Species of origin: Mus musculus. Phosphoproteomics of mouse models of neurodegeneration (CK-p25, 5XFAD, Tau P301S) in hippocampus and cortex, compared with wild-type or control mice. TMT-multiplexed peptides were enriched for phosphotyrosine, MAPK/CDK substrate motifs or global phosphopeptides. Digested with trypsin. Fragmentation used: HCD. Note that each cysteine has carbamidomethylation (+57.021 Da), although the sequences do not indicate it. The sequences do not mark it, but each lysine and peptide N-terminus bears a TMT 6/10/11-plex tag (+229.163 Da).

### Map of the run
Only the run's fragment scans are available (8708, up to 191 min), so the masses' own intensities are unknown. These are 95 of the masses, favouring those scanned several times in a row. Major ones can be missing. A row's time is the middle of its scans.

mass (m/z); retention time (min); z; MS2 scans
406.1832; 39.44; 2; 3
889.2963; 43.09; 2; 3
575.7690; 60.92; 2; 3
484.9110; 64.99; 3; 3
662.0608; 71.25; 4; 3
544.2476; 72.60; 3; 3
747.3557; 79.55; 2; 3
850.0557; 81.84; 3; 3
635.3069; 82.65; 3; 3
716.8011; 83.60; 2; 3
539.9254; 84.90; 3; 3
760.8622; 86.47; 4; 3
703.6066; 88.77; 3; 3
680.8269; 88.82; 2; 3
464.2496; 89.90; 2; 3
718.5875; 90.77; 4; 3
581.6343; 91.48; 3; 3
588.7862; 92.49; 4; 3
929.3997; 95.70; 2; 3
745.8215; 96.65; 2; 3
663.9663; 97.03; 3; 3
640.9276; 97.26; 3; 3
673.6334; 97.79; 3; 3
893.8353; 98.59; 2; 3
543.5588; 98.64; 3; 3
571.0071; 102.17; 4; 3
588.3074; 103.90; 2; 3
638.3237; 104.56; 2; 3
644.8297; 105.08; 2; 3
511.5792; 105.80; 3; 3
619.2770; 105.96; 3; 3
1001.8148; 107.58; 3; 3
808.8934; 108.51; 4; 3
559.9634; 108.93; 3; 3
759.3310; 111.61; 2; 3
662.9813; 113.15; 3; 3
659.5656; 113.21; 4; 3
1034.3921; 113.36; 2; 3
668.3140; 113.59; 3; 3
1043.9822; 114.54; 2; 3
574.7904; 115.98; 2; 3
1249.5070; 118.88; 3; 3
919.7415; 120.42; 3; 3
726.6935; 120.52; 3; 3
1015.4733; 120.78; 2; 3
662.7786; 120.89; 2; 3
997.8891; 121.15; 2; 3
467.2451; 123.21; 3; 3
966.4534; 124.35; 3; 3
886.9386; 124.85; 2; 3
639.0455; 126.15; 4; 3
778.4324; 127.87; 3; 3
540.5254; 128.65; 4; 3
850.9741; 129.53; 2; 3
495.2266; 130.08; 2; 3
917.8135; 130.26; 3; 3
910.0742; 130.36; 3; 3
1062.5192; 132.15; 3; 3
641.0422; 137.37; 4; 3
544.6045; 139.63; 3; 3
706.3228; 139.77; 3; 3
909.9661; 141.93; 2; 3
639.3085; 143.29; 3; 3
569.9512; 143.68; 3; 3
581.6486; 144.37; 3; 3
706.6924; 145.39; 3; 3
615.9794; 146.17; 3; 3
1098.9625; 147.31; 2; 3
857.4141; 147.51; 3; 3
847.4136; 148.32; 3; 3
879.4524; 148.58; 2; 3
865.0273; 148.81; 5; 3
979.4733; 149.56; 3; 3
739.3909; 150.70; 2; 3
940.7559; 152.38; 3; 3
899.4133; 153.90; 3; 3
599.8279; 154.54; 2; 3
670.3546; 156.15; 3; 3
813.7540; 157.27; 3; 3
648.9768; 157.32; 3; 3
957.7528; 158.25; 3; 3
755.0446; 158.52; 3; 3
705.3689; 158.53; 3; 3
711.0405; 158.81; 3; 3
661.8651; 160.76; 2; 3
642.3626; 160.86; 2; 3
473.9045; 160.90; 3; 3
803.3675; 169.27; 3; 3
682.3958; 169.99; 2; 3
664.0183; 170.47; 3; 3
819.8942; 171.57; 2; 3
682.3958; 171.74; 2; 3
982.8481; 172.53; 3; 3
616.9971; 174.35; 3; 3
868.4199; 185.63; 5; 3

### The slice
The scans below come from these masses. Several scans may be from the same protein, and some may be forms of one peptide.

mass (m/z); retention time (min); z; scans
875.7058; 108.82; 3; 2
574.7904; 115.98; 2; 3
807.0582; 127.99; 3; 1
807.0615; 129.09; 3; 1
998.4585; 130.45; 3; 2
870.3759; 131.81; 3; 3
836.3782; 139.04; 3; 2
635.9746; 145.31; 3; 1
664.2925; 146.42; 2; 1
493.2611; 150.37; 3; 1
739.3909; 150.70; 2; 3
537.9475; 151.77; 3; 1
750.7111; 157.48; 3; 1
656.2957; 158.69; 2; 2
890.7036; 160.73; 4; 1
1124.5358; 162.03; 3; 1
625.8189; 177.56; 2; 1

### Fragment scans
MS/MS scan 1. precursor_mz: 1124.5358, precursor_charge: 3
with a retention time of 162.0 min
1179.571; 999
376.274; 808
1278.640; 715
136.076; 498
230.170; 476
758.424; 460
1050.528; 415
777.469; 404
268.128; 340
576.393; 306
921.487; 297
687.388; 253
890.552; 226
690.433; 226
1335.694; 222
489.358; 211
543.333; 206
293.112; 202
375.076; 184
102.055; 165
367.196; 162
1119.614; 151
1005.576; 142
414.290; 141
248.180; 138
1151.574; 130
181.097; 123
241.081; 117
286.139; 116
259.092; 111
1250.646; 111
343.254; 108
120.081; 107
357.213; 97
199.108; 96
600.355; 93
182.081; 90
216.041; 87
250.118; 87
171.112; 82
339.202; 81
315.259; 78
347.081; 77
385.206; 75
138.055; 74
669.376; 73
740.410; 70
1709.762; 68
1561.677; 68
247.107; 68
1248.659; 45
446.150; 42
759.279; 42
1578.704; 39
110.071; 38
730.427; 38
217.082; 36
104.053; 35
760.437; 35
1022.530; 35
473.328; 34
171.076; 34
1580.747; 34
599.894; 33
Possible sequences:
1) LAEGSAYEEVPTSVMY(ph)SENDISNSIK [high]
Source protein: 1-phosphatidylinositol 4,5-bisphosphate phosphodiesterase gamma-1 (Plcg1, Q62077)
Fragment ions: 102.055 [E immonium]; 104.053 [M immonium]; 136.076 [Y immonium]; 171.112 [internal-PT-CO]; 181.097 [internal-PT-H2O]; 199.108 [internal-PT]; 216.041 [Y(ph) immonium]; 217.082 [internal-SE]; 230.170 [cleaved tag]; 241.081 [internal-EE-H2O]; 259.092 [internal-EE]; 268.128 [internal-PTS-H2O]; 286.139 [internal-PTS]; 293.112 [internal-YE]; 315.259 [a(1)]; 343.254 [b(1)]; 347.081 [internal-MY(ph)-CO]; 375.076 [internal-MY(ph)]; 376.274 [y(1)]; 385.206 [internal-VPTS]; 414.290 [b(2)]; 446.150 [internal-SEND]; 489.358 [y(2)]; 543.333 [b(3)]; 576.393 [y(3)]; 600.355 [b(4)]; 669.376 [b(5)-H2O]; 687.388 [b(5)]; 690.433 [y(4)]; 730.427 [a(6)]; 740.410 [b(6)-H2O]; 758.424 [b(6)]; 759.279 [internal-PTSVMY(ph)]; 760.437 [y(5)-NH3]; 777.469 [y(5)]; 890.552 [y(6)]; 921.487 [b(7)]; 1005.576 [y(7)]; 1022.530 [a(8)]; 1050.528 [b(8)]; 1119.614 [y(8)]; 1151.574 [a(9)]; 1179.571 [b(9)]; 1248.659 [y(9)]; 1250.646 [a(10)]; 1278.640 [b(10)]; 1335.694 [y(10)]; 1709.762 [y(12)]

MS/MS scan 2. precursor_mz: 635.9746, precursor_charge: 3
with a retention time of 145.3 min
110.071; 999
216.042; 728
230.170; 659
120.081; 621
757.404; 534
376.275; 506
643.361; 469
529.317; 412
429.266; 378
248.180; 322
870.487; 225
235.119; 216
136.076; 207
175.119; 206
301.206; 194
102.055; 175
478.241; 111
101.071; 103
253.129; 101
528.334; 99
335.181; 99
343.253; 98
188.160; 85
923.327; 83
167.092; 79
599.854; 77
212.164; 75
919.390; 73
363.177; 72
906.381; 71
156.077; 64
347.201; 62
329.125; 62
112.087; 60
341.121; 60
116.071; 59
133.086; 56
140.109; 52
Possible sequences:
1) AQVDNLLY(ph)DSPGAHP [high]
2) AQVDNLLYDS(ph)PGAHP [very low]
These differ only in where the modification sits.
Source protein: Spermatogenesis-associated protein 2-like protein (Spata2l, Q8BNN1)
Fragment ions (first sequence): 101.071 [Q immonium]; 110.071 [H immonium]; 116.071 [y(1)]; 136.076 [Y immonium]; 216.042 [Y(ph) immonium]; 230.170 [cleaved tag]; 235.119 [y(2)-H2O]; 253.129 [y(2)]; 301.206 [b(1)]; 363.177 [y(4)-H2O]; 429.266 [b(2)]; 478.241 [y(5)]; 528.334 [b(3)]; 643.361 [b(4)]; 757.404 [b(5)]; 870.487 [b(6)]; 923.327 [y(8)]

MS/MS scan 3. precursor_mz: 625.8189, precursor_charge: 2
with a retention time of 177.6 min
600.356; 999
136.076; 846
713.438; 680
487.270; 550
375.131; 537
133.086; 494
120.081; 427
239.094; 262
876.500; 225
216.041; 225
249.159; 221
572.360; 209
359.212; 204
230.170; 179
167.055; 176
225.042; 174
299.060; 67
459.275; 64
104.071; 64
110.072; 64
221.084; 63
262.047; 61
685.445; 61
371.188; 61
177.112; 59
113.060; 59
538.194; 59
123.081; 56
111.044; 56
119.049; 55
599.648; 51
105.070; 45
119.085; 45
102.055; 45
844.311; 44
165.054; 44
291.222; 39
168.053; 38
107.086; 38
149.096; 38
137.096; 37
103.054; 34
Possible sequences:
1) EQLLYLY(ph) [very high]
Source protein: Acyl-CoA-binding domain-containing protein 6 (Acbd6, Q9D061)
Fragment ions: 102.055 [E immonium]; 136.076 [Y immonium]; 216.041 [Y(ph) immonium]; 230.170 [cleaved tag]; 262.047 [y(1)]; 359.212 [b(1)]; 375.131 [y(2)]; 459.275 [a(2)]; 487.270 [b(2)]; 538.194 [y(3)]; 572.360 [a(3)]; 600.356 [b(3)]; 685.445 [a(4)]; 713.438 [b(4)]; 876.500 [b(5)]

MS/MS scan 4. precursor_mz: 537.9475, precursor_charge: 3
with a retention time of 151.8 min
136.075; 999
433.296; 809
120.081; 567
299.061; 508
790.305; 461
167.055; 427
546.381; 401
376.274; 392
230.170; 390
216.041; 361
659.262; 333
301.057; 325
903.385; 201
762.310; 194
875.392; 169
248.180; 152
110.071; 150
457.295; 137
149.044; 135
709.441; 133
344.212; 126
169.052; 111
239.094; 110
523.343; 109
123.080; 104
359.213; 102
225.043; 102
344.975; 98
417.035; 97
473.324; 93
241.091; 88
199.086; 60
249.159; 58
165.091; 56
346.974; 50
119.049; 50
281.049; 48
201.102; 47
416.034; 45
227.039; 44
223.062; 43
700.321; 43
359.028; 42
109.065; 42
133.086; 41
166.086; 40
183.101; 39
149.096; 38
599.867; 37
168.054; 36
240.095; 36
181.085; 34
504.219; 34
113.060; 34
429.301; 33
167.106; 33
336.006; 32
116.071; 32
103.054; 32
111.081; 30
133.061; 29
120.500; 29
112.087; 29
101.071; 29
Possible sequences:
1) EY(ph)GMIYLGK [very high]
Source protein: Staphylococcal nuclease domain-containing protein 1 (Snd1, Q78PY7)
Fragment ions: 136.075 [Y immonium]; 216.041 [Y(ph) immonium]; 230.170 [cleaved tag]; 359.213 [b(1)]; 376.274 [y(1)]; 433.296 [y(2)]; 546.381 [y(3)]; 659.262 [b(3)]; 709.441 [y(4)]; 762.310 [a(4)]; 790.305 [b(4)]; 875.392 [a(5)]; 903.385 [b(5)]

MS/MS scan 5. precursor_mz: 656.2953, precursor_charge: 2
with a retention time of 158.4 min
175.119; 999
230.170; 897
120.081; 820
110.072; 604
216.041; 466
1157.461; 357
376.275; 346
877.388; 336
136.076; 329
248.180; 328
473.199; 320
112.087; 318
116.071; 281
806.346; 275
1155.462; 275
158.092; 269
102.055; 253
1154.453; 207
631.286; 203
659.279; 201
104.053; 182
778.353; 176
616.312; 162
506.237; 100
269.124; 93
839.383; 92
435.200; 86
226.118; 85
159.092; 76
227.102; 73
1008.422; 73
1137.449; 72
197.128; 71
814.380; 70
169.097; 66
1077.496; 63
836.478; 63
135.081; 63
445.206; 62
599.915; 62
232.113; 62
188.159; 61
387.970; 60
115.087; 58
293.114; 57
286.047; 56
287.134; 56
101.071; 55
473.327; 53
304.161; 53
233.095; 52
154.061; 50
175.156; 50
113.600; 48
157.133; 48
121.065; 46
Possible sequences:
1) Y(ph)WFAMER [very high]
Source protein: V-type proton ATPase subunit S1 (Atp6ap1, Q9R1Q9)
Fragment ions: 102.055 [E immonium]; 104.053 [M immonium]; 112.087 [R-NH3 immonium]; 120.081 [F immonium]; 136.076 [Y immonium]; 158.092 [y(1)-NH3]; 159.092 [W immonium]; 175.119 [y(1)]; 216.041 [Y(ph) immonium]; 230.170 [cleaved tag]; 287.134 [y(2)-NH3]; 304.161 [y(2)]; 435.200 [y(3)]; 445.206 [a(1)]; 473.199 [b(1)]; 506.237 [y(4)]; 631.286 [a(2)]; 659.279 [b(2)]; 778.353 [a(3)]; 806.346 [b(3)]; 839.383 [y(6)]; 877.388 [b(4)]; 1008.422 [b(5)]

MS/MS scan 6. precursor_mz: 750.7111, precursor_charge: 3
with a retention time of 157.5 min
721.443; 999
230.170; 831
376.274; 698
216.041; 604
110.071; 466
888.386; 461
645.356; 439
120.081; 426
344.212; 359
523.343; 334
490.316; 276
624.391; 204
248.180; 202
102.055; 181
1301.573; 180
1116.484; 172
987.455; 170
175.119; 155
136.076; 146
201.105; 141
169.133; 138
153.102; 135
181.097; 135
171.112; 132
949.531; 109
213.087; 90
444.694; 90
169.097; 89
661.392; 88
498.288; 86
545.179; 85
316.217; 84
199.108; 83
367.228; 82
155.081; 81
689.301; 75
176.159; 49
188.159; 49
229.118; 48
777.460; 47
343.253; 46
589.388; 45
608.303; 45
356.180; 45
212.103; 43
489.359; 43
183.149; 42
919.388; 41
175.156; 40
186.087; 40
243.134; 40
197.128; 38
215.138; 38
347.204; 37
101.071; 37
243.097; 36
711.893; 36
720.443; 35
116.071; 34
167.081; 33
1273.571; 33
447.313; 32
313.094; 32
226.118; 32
Possible sequences:
1) NPGFY(ph)VEANPMPTFK [very high]
Source protein: 1-phosphatidylinositol 4,5-bisphosphate phosphodiesterase gamma-1 (Plcg1, Q62077)
Fragment ions: 102.055 [E immonium]; 120.081 [F immonium]; 136.076 [Y immonium]; 155.081 [internal-PG]; 171.112 [internal-PT-CO]; 181.097 [internal-PT-H2O]; 186.087 [internal-AN]; 199.108 [internal-PT]; 212.103 [internal-NP]; 216.041 [Y(ph) immonium]; 229.118 [internal-VE]; 230.170 [cleaved tag]; 316.217 [a(1)]; 344.212 [b(1)]; 376.274 [y(1)]; 498.288 [b(3)]; 523.343 [y(2)]; 545.179 [internal-PGFY(ph)]; 624.391 [y(3)]; 645.356 [b(4)]; 721.443 [y(4)]; 888.386 [b(5)]; 949.531 [y(6)]; 987.455 [b(6)]; 1116.484 [b(7)]; 1273.571 [a(9)]; 1301.573 [b(9)]

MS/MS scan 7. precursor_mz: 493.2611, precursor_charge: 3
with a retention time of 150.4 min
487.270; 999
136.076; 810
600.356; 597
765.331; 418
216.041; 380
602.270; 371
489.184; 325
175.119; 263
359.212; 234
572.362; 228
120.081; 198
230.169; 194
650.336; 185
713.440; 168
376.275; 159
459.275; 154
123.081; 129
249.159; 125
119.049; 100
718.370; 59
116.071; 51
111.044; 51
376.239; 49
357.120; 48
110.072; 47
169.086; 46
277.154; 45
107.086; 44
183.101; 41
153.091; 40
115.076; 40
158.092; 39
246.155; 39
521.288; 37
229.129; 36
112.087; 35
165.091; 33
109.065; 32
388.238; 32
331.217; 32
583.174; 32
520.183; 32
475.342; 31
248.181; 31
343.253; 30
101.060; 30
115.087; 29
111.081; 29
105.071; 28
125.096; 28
Relative to scan 3, this peptide measures about 227.14 Da heavier. Shared peaks include scan 3's b(1), b(2), b(3) and b(4). Moved by the same mass: scan 3's y(1) to 489.184 (y(3) here), y(2) to 602.270 (y(4) here), y(3) to 765.331 (y(5) here).
Possible sequences:
1) EQLLYLY(ph)AR [very high]
Source protein: Acyl-CoA-binding domain-containing protein 6 (Acbd6, Q9D061)
Fragment ions: 112.087 [R-NH3 immonium]; 136.076 [Y immonium]; 158.092 [y(1)-NH3]; 175.119 [y(1)]; 216.041 [Y(ph) immonium]; 229.129 [y(2)-NH3]; 230.169 [cleaved tag]; 246.155 [y(2)]; 249.159 [internal-LY-CO]; 277.154 [internal-LY]; 331.217 [a(1)]; 357.120 [internal-LY(ph)]; 359.212 [b(1)]; 459.275 [a(2)]; 487.270 [b(2)]; 489.184 [y(3)]; 520.183 [internal-YLY(ph)]; 572.362 [a(3)]; 600.356 [b(3)]; 602.270 [y(4)]; 713.440 [b(4)]; 765.331 [y(5)]

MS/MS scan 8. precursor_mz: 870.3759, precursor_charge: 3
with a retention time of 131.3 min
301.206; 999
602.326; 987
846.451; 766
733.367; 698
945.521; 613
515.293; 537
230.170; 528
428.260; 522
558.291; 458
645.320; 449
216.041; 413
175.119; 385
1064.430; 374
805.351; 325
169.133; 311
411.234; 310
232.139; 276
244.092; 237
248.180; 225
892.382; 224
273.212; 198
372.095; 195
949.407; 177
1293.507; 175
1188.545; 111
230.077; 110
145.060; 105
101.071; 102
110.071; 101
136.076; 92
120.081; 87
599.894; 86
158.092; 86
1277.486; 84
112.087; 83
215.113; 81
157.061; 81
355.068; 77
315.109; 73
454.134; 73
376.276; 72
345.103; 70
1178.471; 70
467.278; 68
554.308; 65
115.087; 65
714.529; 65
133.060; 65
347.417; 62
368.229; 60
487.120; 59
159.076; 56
Possible sequences:
1) APCSCSGDNDQY(ph)VLMSSPVGR [very high]
Source protein: Insulin receptor substrate 2 (Irs2, P81122)
Fragment ions: 101.071 [Q immonium]; 112.087 [R-NH3 immonium]; 136.076 [Y immonium]; 145.060 [internal-SG]; 158.092 [y(1)-NH3]; 175.119 [y(1)]; 215.113 [y(2)-NH3]; 216.041 [Y(ph) immonium]; 230.077 [internal-DN]; 230.170 [cleaved tag]; 232.139 [y(2)]; 244.092 [internal-DQ]; 273.212 [a(1)]; 301.206 [b(1)]; 345.103 [internal-DND]; 372.095 [internal-QY(ph)]; 411.234 [y(4)-NH3]; 428.260 [y(4)]; 487.120 [internal-DQY(ph)]; 515.293 [y(5)]; 558.291 [b(3)]; 602.326 [y(6)]; 645.320 [b(4)]; 733.367 [y(7)]; 805.351 [b(5)]; 846.451 [y(8)]; 892.382 [b(6)]; 945.521 [y(9)]; 949.407 [b(7)]; 1064.430 [b(8)]; 1178.471 [b(9)]; 1188.545 [y(10)]; 1293.507 [b(10)]

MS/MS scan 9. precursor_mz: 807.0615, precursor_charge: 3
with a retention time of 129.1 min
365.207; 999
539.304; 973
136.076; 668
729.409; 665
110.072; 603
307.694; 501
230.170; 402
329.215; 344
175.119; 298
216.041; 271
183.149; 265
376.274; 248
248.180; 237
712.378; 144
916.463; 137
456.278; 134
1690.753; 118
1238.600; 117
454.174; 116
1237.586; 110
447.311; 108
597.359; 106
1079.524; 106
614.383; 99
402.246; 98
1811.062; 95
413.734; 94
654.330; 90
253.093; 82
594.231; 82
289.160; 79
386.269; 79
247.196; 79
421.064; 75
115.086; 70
Possible sequences:
1) LDRDEERAY(ph)VLY(ph)MK [low]
Source protein: Ubiquitin carboxyl-terminal hydrolase 8 (Usp8, Q80U87), if the peptide is right
Fragment ions: 136.076 [Y immonium]; 216.041 [Y(ph) immonium]; 230.170 [cleaved tag]; 307.694 [b(3)++]; 365.207 [b(4)++]; 376.274 [y(1)]; 597.359 [b(3)-NH3]; 614.383 [b(3)]; 712.378 [b(4)-NH3]; 729.409 [b(4)]; 1690.753 [y(10)]

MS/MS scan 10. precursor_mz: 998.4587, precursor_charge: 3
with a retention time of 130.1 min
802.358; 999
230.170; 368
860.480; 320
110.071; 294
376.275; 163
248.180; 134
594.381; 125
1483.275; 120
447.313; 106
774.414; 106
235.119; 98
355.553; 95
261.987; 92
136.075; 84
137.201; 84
Possible sequences:
1) TY(ph)IDPHTY(ph)EDPNQAVHEFAK [moderate]
2) TY(ph)IDPHT(ph)YEDPNQAVHEFAK [very low]
These differ only in where the modification sits.
Source protein: Ephrin type-A receptor 5 (Epha5, Q60629)
Fragment ions (first sequence): 110.071 [H immonium]; 136.075 [Y immonium]; 230.170 [cleaved tag]; 235.119 [internal-PH]; 376.275 [y(1)]; 447.313 [y(2)]; 594.381 [y(3)]; 802.358 [b(4)]; 860.480 [y(5)]

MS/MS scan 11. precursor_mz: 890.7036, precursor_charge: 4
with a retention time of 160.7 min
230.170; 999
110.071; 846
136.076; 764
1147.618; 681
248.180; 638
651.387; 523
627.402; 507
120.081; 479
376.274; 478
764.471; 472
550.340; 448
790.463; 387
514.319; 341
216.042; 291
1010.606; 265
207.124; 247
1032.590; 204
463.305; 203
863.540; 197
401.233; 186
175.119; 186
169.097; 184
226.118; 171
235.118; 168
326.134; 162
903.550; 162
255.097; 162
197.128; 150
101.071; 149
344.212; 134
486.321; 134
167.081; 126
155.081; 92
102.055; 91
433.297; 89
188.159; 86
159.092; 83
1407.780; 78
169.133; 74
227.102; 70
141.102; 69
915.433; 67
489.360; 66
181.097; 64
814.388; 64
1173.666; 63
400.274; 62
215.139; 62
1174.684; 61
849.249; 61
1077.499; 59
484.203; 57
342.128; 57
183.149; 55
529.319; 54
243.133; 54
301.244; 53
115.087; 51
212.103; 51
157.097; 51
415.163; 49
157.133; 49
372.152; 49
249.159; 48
Possible sequences:
1) NGILYLEDPVNHEWY(ph)PHYFVLTSSK [very high]
Source protein: 1-phosphatidylinositol 4,5-bisphosphate phosphodiesterase gamma-1 (Plcg1, Q62077)
Fragment ions: 102.055 [E immonium]; 110.071 [H immonium]; 120.081 [F immonium]; 136.076 [Y immonium]; 159.092 [W immonium]; 169.133 [internal-PV-CO]; 197.128 [internal-PV]; 207.124 [internal-PH-CO]; 215.139 [internal-LT]; 216.042 [Y(ph) immonium]; 230.170 [cleaved tag]; 235.118 [internal-PH]; 243.133 [internal-LE]; 342.128 [internal-EDP]; 344.212 [b(1)]; 376.274 [y(1)]; 401.233 [b(2)]; 463.305 [y(2)]; 486.321 [a(3)]; 514.319 [b(3)]; 550.340 [y(3)]; 627.402 [b(4)]; 651.387 [y(4)]; 764.471 [y(5)]; 790.463 [b(5)]; 863.540 [y(6)]; 903.550 [b(6)]; 1010.606 [y(7)]; 1032.590 [b(7)]; 1147.618 [b(8)]; 1173.666 [y(8)]; 1407.780 [y(10)]

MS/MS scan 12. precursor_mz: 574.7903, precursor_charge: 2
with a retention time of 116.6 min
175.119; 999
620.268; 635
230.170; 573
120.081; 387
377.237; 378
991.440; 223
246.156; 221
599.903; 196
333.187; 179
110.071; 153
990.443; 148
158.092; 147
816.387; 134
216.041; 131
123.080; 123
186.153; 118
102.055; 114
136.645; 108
Possible sequences:
1) FY(ph)PVSAR [very high]
Source protein: V-type proton ATPase subunit S1 (Atp6ap1, Q9R1Q9)
Fragment ions: 120.081 [F immonium]; 158.092 [y(1)-NH3]; 175.119 [y(1)]; 216.041 [Y(ph) immonium]; 230.170 [cleaved tag]; 246.156 [y(2)]; 333.187 [y(3)]; 377.237 [b(1)]; 620.268 [b(2)]; 816.387 [b(4)]

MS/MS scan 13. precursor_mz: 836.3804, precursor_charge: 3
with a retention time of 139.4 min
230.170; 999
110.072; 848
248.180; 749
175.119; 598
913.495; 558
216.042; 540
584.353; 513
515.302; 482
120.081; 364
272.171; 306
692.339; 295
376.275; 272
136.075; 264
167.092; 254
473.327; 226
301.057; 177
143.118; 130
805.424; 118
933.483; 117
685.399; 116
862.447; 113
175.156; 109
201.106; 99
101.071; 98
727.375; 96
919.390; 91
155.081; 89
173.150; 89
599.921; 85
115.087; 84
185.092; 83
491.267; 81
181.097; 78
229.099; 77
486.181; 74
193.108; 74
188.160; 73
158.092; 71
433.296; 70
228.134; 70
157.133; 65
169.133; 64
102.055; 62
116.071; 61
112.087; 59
Possible sequences:
1) SSSSNLGADDGY(ph)MPMTPGAALR [high]
Source protein: Insulin receptor substrate 2 (Irs2, P81122)
Fragment ions: 112.087 [R-NH3 immonium]; 136.075 [Y immonium]; 158.092 [y(1)-NH3]; 175.119 [y(1)]; 216.042 [Y(ph) immonium]; 230.170 [cleaved tag]; 491.267 [b(3)]; 584.353 [y(6)]; 685.399 [y(7)]; 692.339 [b(5)]; 805.424 [b(6)]; 862.447 [b(7)]; 913.495 [y(9)]; 933.483 [b(8)]

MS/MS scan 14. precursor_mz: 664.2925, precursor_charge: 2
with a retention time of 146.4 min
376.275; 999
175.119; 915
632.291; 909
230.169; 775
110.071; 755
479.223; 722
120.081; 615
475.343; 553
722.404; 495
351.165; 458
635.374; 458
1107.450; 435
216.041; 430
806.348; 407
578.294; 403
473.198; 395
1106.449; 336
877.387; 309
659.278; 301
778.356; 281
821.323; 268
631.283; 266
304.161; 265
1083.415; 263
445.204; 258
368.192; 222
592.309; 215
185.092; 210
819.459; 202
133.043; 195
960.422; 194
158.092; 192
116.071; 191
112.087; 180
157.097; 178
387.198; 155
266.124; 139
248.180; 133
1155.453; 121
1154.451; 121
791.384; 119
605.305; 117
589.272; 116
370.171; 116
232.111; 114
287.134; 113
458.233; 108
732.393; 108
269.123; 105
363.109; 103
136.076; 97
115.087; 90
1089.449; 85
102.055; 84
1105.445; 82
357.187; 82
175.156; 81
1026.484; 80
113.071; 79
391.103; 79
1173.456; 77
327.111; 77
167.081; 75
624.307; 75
Against scan 5, this peptide measures about 15.99 Da heavier. Recurring here: that scan's b(1), b(2), b(3), b(4), y(1) and y(2).
Possible sequences:
1) Y(ph)WFAM(ox)ER [very high]
Source protein: V-type proton ATPase subunit S1 (Atp6ap1, Q9R1Q9)
Fragment ions: 102.055 [E immonium]; 112.087 [R-NH3 immonium]; 120.081 [F immonium]; 136.076 [Y immonium]; 158.092 [y(1)-NH3]; 175.119 [y(1)]; 216.041 [Y(ph) immonium]; 230.169 [cleaved tag]; 287.134 [y(2)-NH3]; 304.161 [y(2)]; 387.198 [y(3)-CH4SO]; 445.204 [a(1)]; 458.233 [y(4)-CH4SO]; 473.198 [b(1)]; 605.305 [y(5)-CH4SO]; 631.283 [a(2)]; 632.291 [parent-CH4SO++]; 659.278 [b(2)]; 778.356 [a(3)]; 791.384 [y(6)-CH4SO]; 806.348 [b(3)]; 877.387 [b(4)]; 960.422 [b(5)-CH4SO]

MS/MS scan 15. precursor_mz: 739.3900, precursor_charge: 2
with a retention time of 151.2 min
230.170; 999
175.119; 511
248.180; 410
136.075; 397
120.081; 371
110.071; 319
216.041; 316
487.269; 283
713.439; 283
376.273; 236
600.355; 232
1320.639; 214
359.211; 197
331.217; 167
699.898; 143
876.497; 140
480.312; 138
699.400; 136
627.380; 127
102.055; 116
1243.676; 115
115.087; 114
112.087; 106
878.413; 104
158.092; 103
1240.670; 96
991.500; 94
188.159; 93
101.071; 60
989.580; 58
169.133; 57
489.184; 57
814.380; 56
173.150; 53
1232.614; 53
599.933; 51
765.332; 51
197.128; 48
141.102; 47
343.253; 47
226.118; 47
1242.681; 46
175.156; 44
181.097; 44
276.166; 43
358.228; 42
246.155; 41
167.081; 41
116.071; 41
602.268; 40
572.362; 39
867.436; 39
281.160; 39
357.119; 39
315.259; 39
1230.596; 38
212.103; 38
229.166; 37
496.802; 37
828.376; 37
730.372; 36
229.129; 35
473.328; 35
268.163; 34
The same neutral mass as scan 7, in a different charge state. Shared peaks include scan 7's b(2), b(3), b(4), y(1), y(2), y(3), y(4) and y(5).
Possible sequences:
1) EQLLYLY(ph)AR [very high]
Source protein: Acyl-CoA-binding domain-containing protein 6 (Acbd6, Q9D061)
Fragment ions: 101.071 [Q immonium]; 102.055 [E immonium]; 112.087 [R-NH3 immonium]; 136.075 [Y immonium]; 158.092 [y(1)-NH3]; 175.119 [y(1)]; 216.041 [Y(ph) immonium]; 229.129 [y(2)-NH3]; 230.170 [cleaved tag]; 246.155 [y(2)]; 331.217 [a(1)]; 359.211 [b(1)]; 487.269 [b(2)]; 489.184 [y(3)]; 572.362 [a(3)]; 600.355 [b(3)]; 602.268 [y(4)]; 713.439 [b(4)]; 730.372 [parent-H2O++]; 765.332 [y(5)]; 876.497 [b(5)]; 878.413 [y(6)]; 989.580 [b(6)]; 991.500 [y(7)]; 1232.614 [b(7)]

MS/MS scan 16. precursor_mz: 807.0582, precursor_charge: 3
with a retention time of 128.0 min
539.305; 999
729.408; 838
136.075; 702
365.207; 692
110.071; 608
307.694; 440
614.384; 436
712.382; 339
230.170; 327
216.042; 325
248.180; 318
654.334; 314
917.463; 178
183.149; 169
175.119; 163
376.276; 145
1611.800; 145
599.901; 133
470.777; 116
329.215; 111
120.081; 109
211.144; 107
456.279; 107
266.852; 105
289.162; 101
Possible sequences:
1) LDRDEERAY(ph)VLY(ph)MK [low]
Source protein: Ubiquitin carboxyl-terminal hydrolase 8 (Usp8, Q80U87), if the peptide is right
Fragment ions: 136.075 [Y immonium]; 216.042 [Y(ph) immonium]; 230.170 [cleaved tag]; 307.694 [b(3)++]; 365.207 [b(4)++]; 376.276 [y(1)]; 614.384 [b(3)]; 712.382 [b(4)-NH3]; 729.408 [b(4)]

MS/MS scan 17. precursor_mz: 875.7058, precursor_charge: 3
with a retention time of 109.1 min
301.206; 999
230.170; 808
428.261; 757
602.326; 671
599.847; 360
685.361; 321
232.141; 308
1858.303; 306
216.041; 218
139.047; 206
Possible sequences:
1) APCSCSGDNDQY(ph)VLM(ox)SSPVGR [low]
2) APCS(ph)CSGDNDQYVLM(ox)SSPVGR [very low]
3) APCSCS(ph)GDNDQYVLM(ox)SSPVGR [very low]
These differ only in where the modification sits.
Source protein: Insulin receptor substrate 2 (Irs2, P81122), if the peptide is right
Fragment ions (first sequence): 216.041 [Y(ph) immonium]; 230.170 [cleaved tag]; 232.141 [y(2)]; 301.206 [b(1)]; 428.261 [y(4)]; 602.326 [y(6)]; 685.361 [y(7)-CH4SO]

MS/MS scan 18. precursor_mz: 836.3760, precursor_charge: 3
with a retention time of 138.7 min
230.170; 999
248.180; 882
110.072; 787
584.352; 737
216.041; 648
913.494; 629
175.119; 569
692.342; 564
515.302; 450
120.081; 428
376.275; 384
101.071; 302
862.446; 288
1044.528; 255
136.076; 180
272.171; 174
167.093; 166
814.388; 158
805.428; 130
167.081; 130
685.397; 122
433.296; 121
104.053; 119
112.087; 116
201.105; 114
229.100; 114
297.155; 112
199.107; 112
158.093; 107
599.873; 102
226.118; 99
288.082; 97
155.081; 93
The same precursor as scan 13. The peaks in common include scan 13's b(5), b(6), b(7), y(1), y(6), y(7) and y(9).
Possible sequences:
1) SSSSNLGADDGY(ph)MPMTPGAALR [high]
Source protein: Insulin receptor substrate 2 (Irs2, P81122)
Fragment ions: 104.053 [M immonium]; 112.087 [R-NH3 immonium]; 136.076 [Y immonium]; 158.093 [y(1)-NH3]; 175.119 [y(1)]; 216.041 [Y(ph) immonium]; 226.118 [internal-PGA]; 230.170 [cleaved tag]; 288.082 [internal-DDG]; 297.155 [internal-PGAA]; 584.352 [y(6)]; 685.397 [y(7)]; 692.342 [b(5)]; 805.428 [b(6)]; 862.446 [b(7)]; 913.494 [y(9)]; 1044.528 [y(10)]

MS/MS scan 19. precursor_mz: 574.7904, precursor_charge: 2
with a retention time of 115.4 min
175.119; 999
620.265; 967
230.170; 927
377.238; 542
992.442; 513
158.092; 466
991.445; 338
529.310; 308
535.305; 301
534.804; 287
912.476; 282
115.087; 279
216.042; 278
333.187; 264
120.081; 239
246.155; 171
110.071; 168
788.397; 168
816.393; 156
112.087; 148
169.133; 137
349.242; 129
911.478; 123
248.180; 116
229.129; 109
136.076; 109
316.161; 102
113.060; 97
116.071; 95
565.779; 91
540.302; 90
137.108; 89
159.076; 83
Same precursor as scan 12. The peaks in common include that scan's b(1), b(2), b(4), y(1), y(2) and y(3).
Possible sequences:
1) FY(ph)PVSAR [very high]
Source protein: V-type proton ATPase subunit S1 (Atp6ap1, Q9R1Q9)
Fragment ions: 112.087 [R-NH3 immonium]; 120.081 [F immonium]; 136.076 [Y immonium]; 158.092 [y(1)-NH3]; 159.076 [internal-SA]; 175.119 [y(1)]; 216.042 [Y(ph) immonium]; 229.129 [y(2)-NH3]; 230.170 [cleaved tag]; 246.155 [y(2)]; 316.161 [y(3)-NH3]; 333.187 [y(3)]; 349.242 [a(1)]; 377.238 [b(1)]; 529.310 [y(5)]; 565.779 [parent-H2O++]; 620.265 [b(2)]; 788.397 [a(4)]; 816.393 [b(4)]

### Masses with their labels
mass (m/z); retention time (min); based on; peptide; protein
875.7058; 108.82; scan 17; APCSCSGDNDQY(ph)VLM(ox)SSPVGR (only a guess); Irs2, if the peptide is right
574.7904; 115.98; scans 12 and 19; FY(ph)PVSAR; Atp6ap1
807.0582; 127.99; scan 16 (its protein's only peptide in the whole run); LDRDEERAY(ph)VLY(ph)MK (uncertain); Usp8, if the peptide is right (rests on one peptide)
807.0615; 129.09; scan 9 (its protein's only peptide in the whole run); LDRDEERAY(ph)VLY(ph)MK (uncertain); Usp8, if the peptide is right (rests on one peptide)
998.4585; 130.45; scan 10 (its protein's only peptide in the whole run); TY(ph)IDPHTY(ph)EDPNQAVHEFAK (site uncertain); Epha5 (rests on one peptide)
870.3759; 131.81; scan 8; APCSCSGDNDQY(ph)VLMSSPVGR; Irs2
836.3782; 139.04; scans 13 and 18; SSSSNLGADDGY(ph)MPMTPGAALR; Irs2
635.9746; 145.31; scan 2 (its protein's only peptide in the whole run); AQVDNLLY(ph)DSPGAHP (site uncertain); Spata2l (rests on one peptide)
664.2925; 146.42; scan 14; Y(ph)WFAM(ox)ER; Atp6ap1
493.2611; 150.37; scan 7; EQLLYLY(ph)AR; Acbd6
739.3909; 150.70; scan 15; EQLLYLY(ph)AR; Acbd6
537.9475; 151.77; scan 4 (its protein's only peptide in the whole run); EY(ph)GMIYLGK; Snd1 (rests on one peptide)
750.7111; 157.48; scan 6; NPGFY(ph)VEANPMPTFK; Plcg1
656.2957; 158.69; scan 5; Y(ph)WFAMER; Atp6ap1
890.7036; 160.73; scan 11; NGILYLEDPVNHEWY(ph)PHYFVLTSSK; Plcg1
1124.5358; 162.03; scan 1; LAEGSAYEEVPTSVMY(ph)SENDISNSIK; Plcg1
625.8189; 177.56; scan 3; EQLLYLY(ph); Acbd6

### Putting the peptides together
- Scans 1, 6 and 11: 3 peptides of 1-phosphatidylinositol 4,5-bisphosphate phosphodiesterase gamma-1 (Plcg1, Q62077). These scans cover residues 466-516 and 779-793 of its 1302 residues.
- Scans 3, 7 and 15: 2 peptides of Acyl-CoA-binding domain-containing protein 6 (Acbd6, Q9D061). These scans cover residues 63-71 of its 282 residues.
- Scans 5, 12, 14 and 19: 2 peptides of V-type proton ATPase subunit S1 (Atp6ap1, Q9R1Q9). These scans cover residues 325-338 of its 463 residues.
- Scans 8, 13 and 18: 2 peptides of Insulin receptor substrate 2 (Irs2, P81122). These scans cover residues 638-659 and 803-823 of its 1321 residues. Scan 17 may belong here too.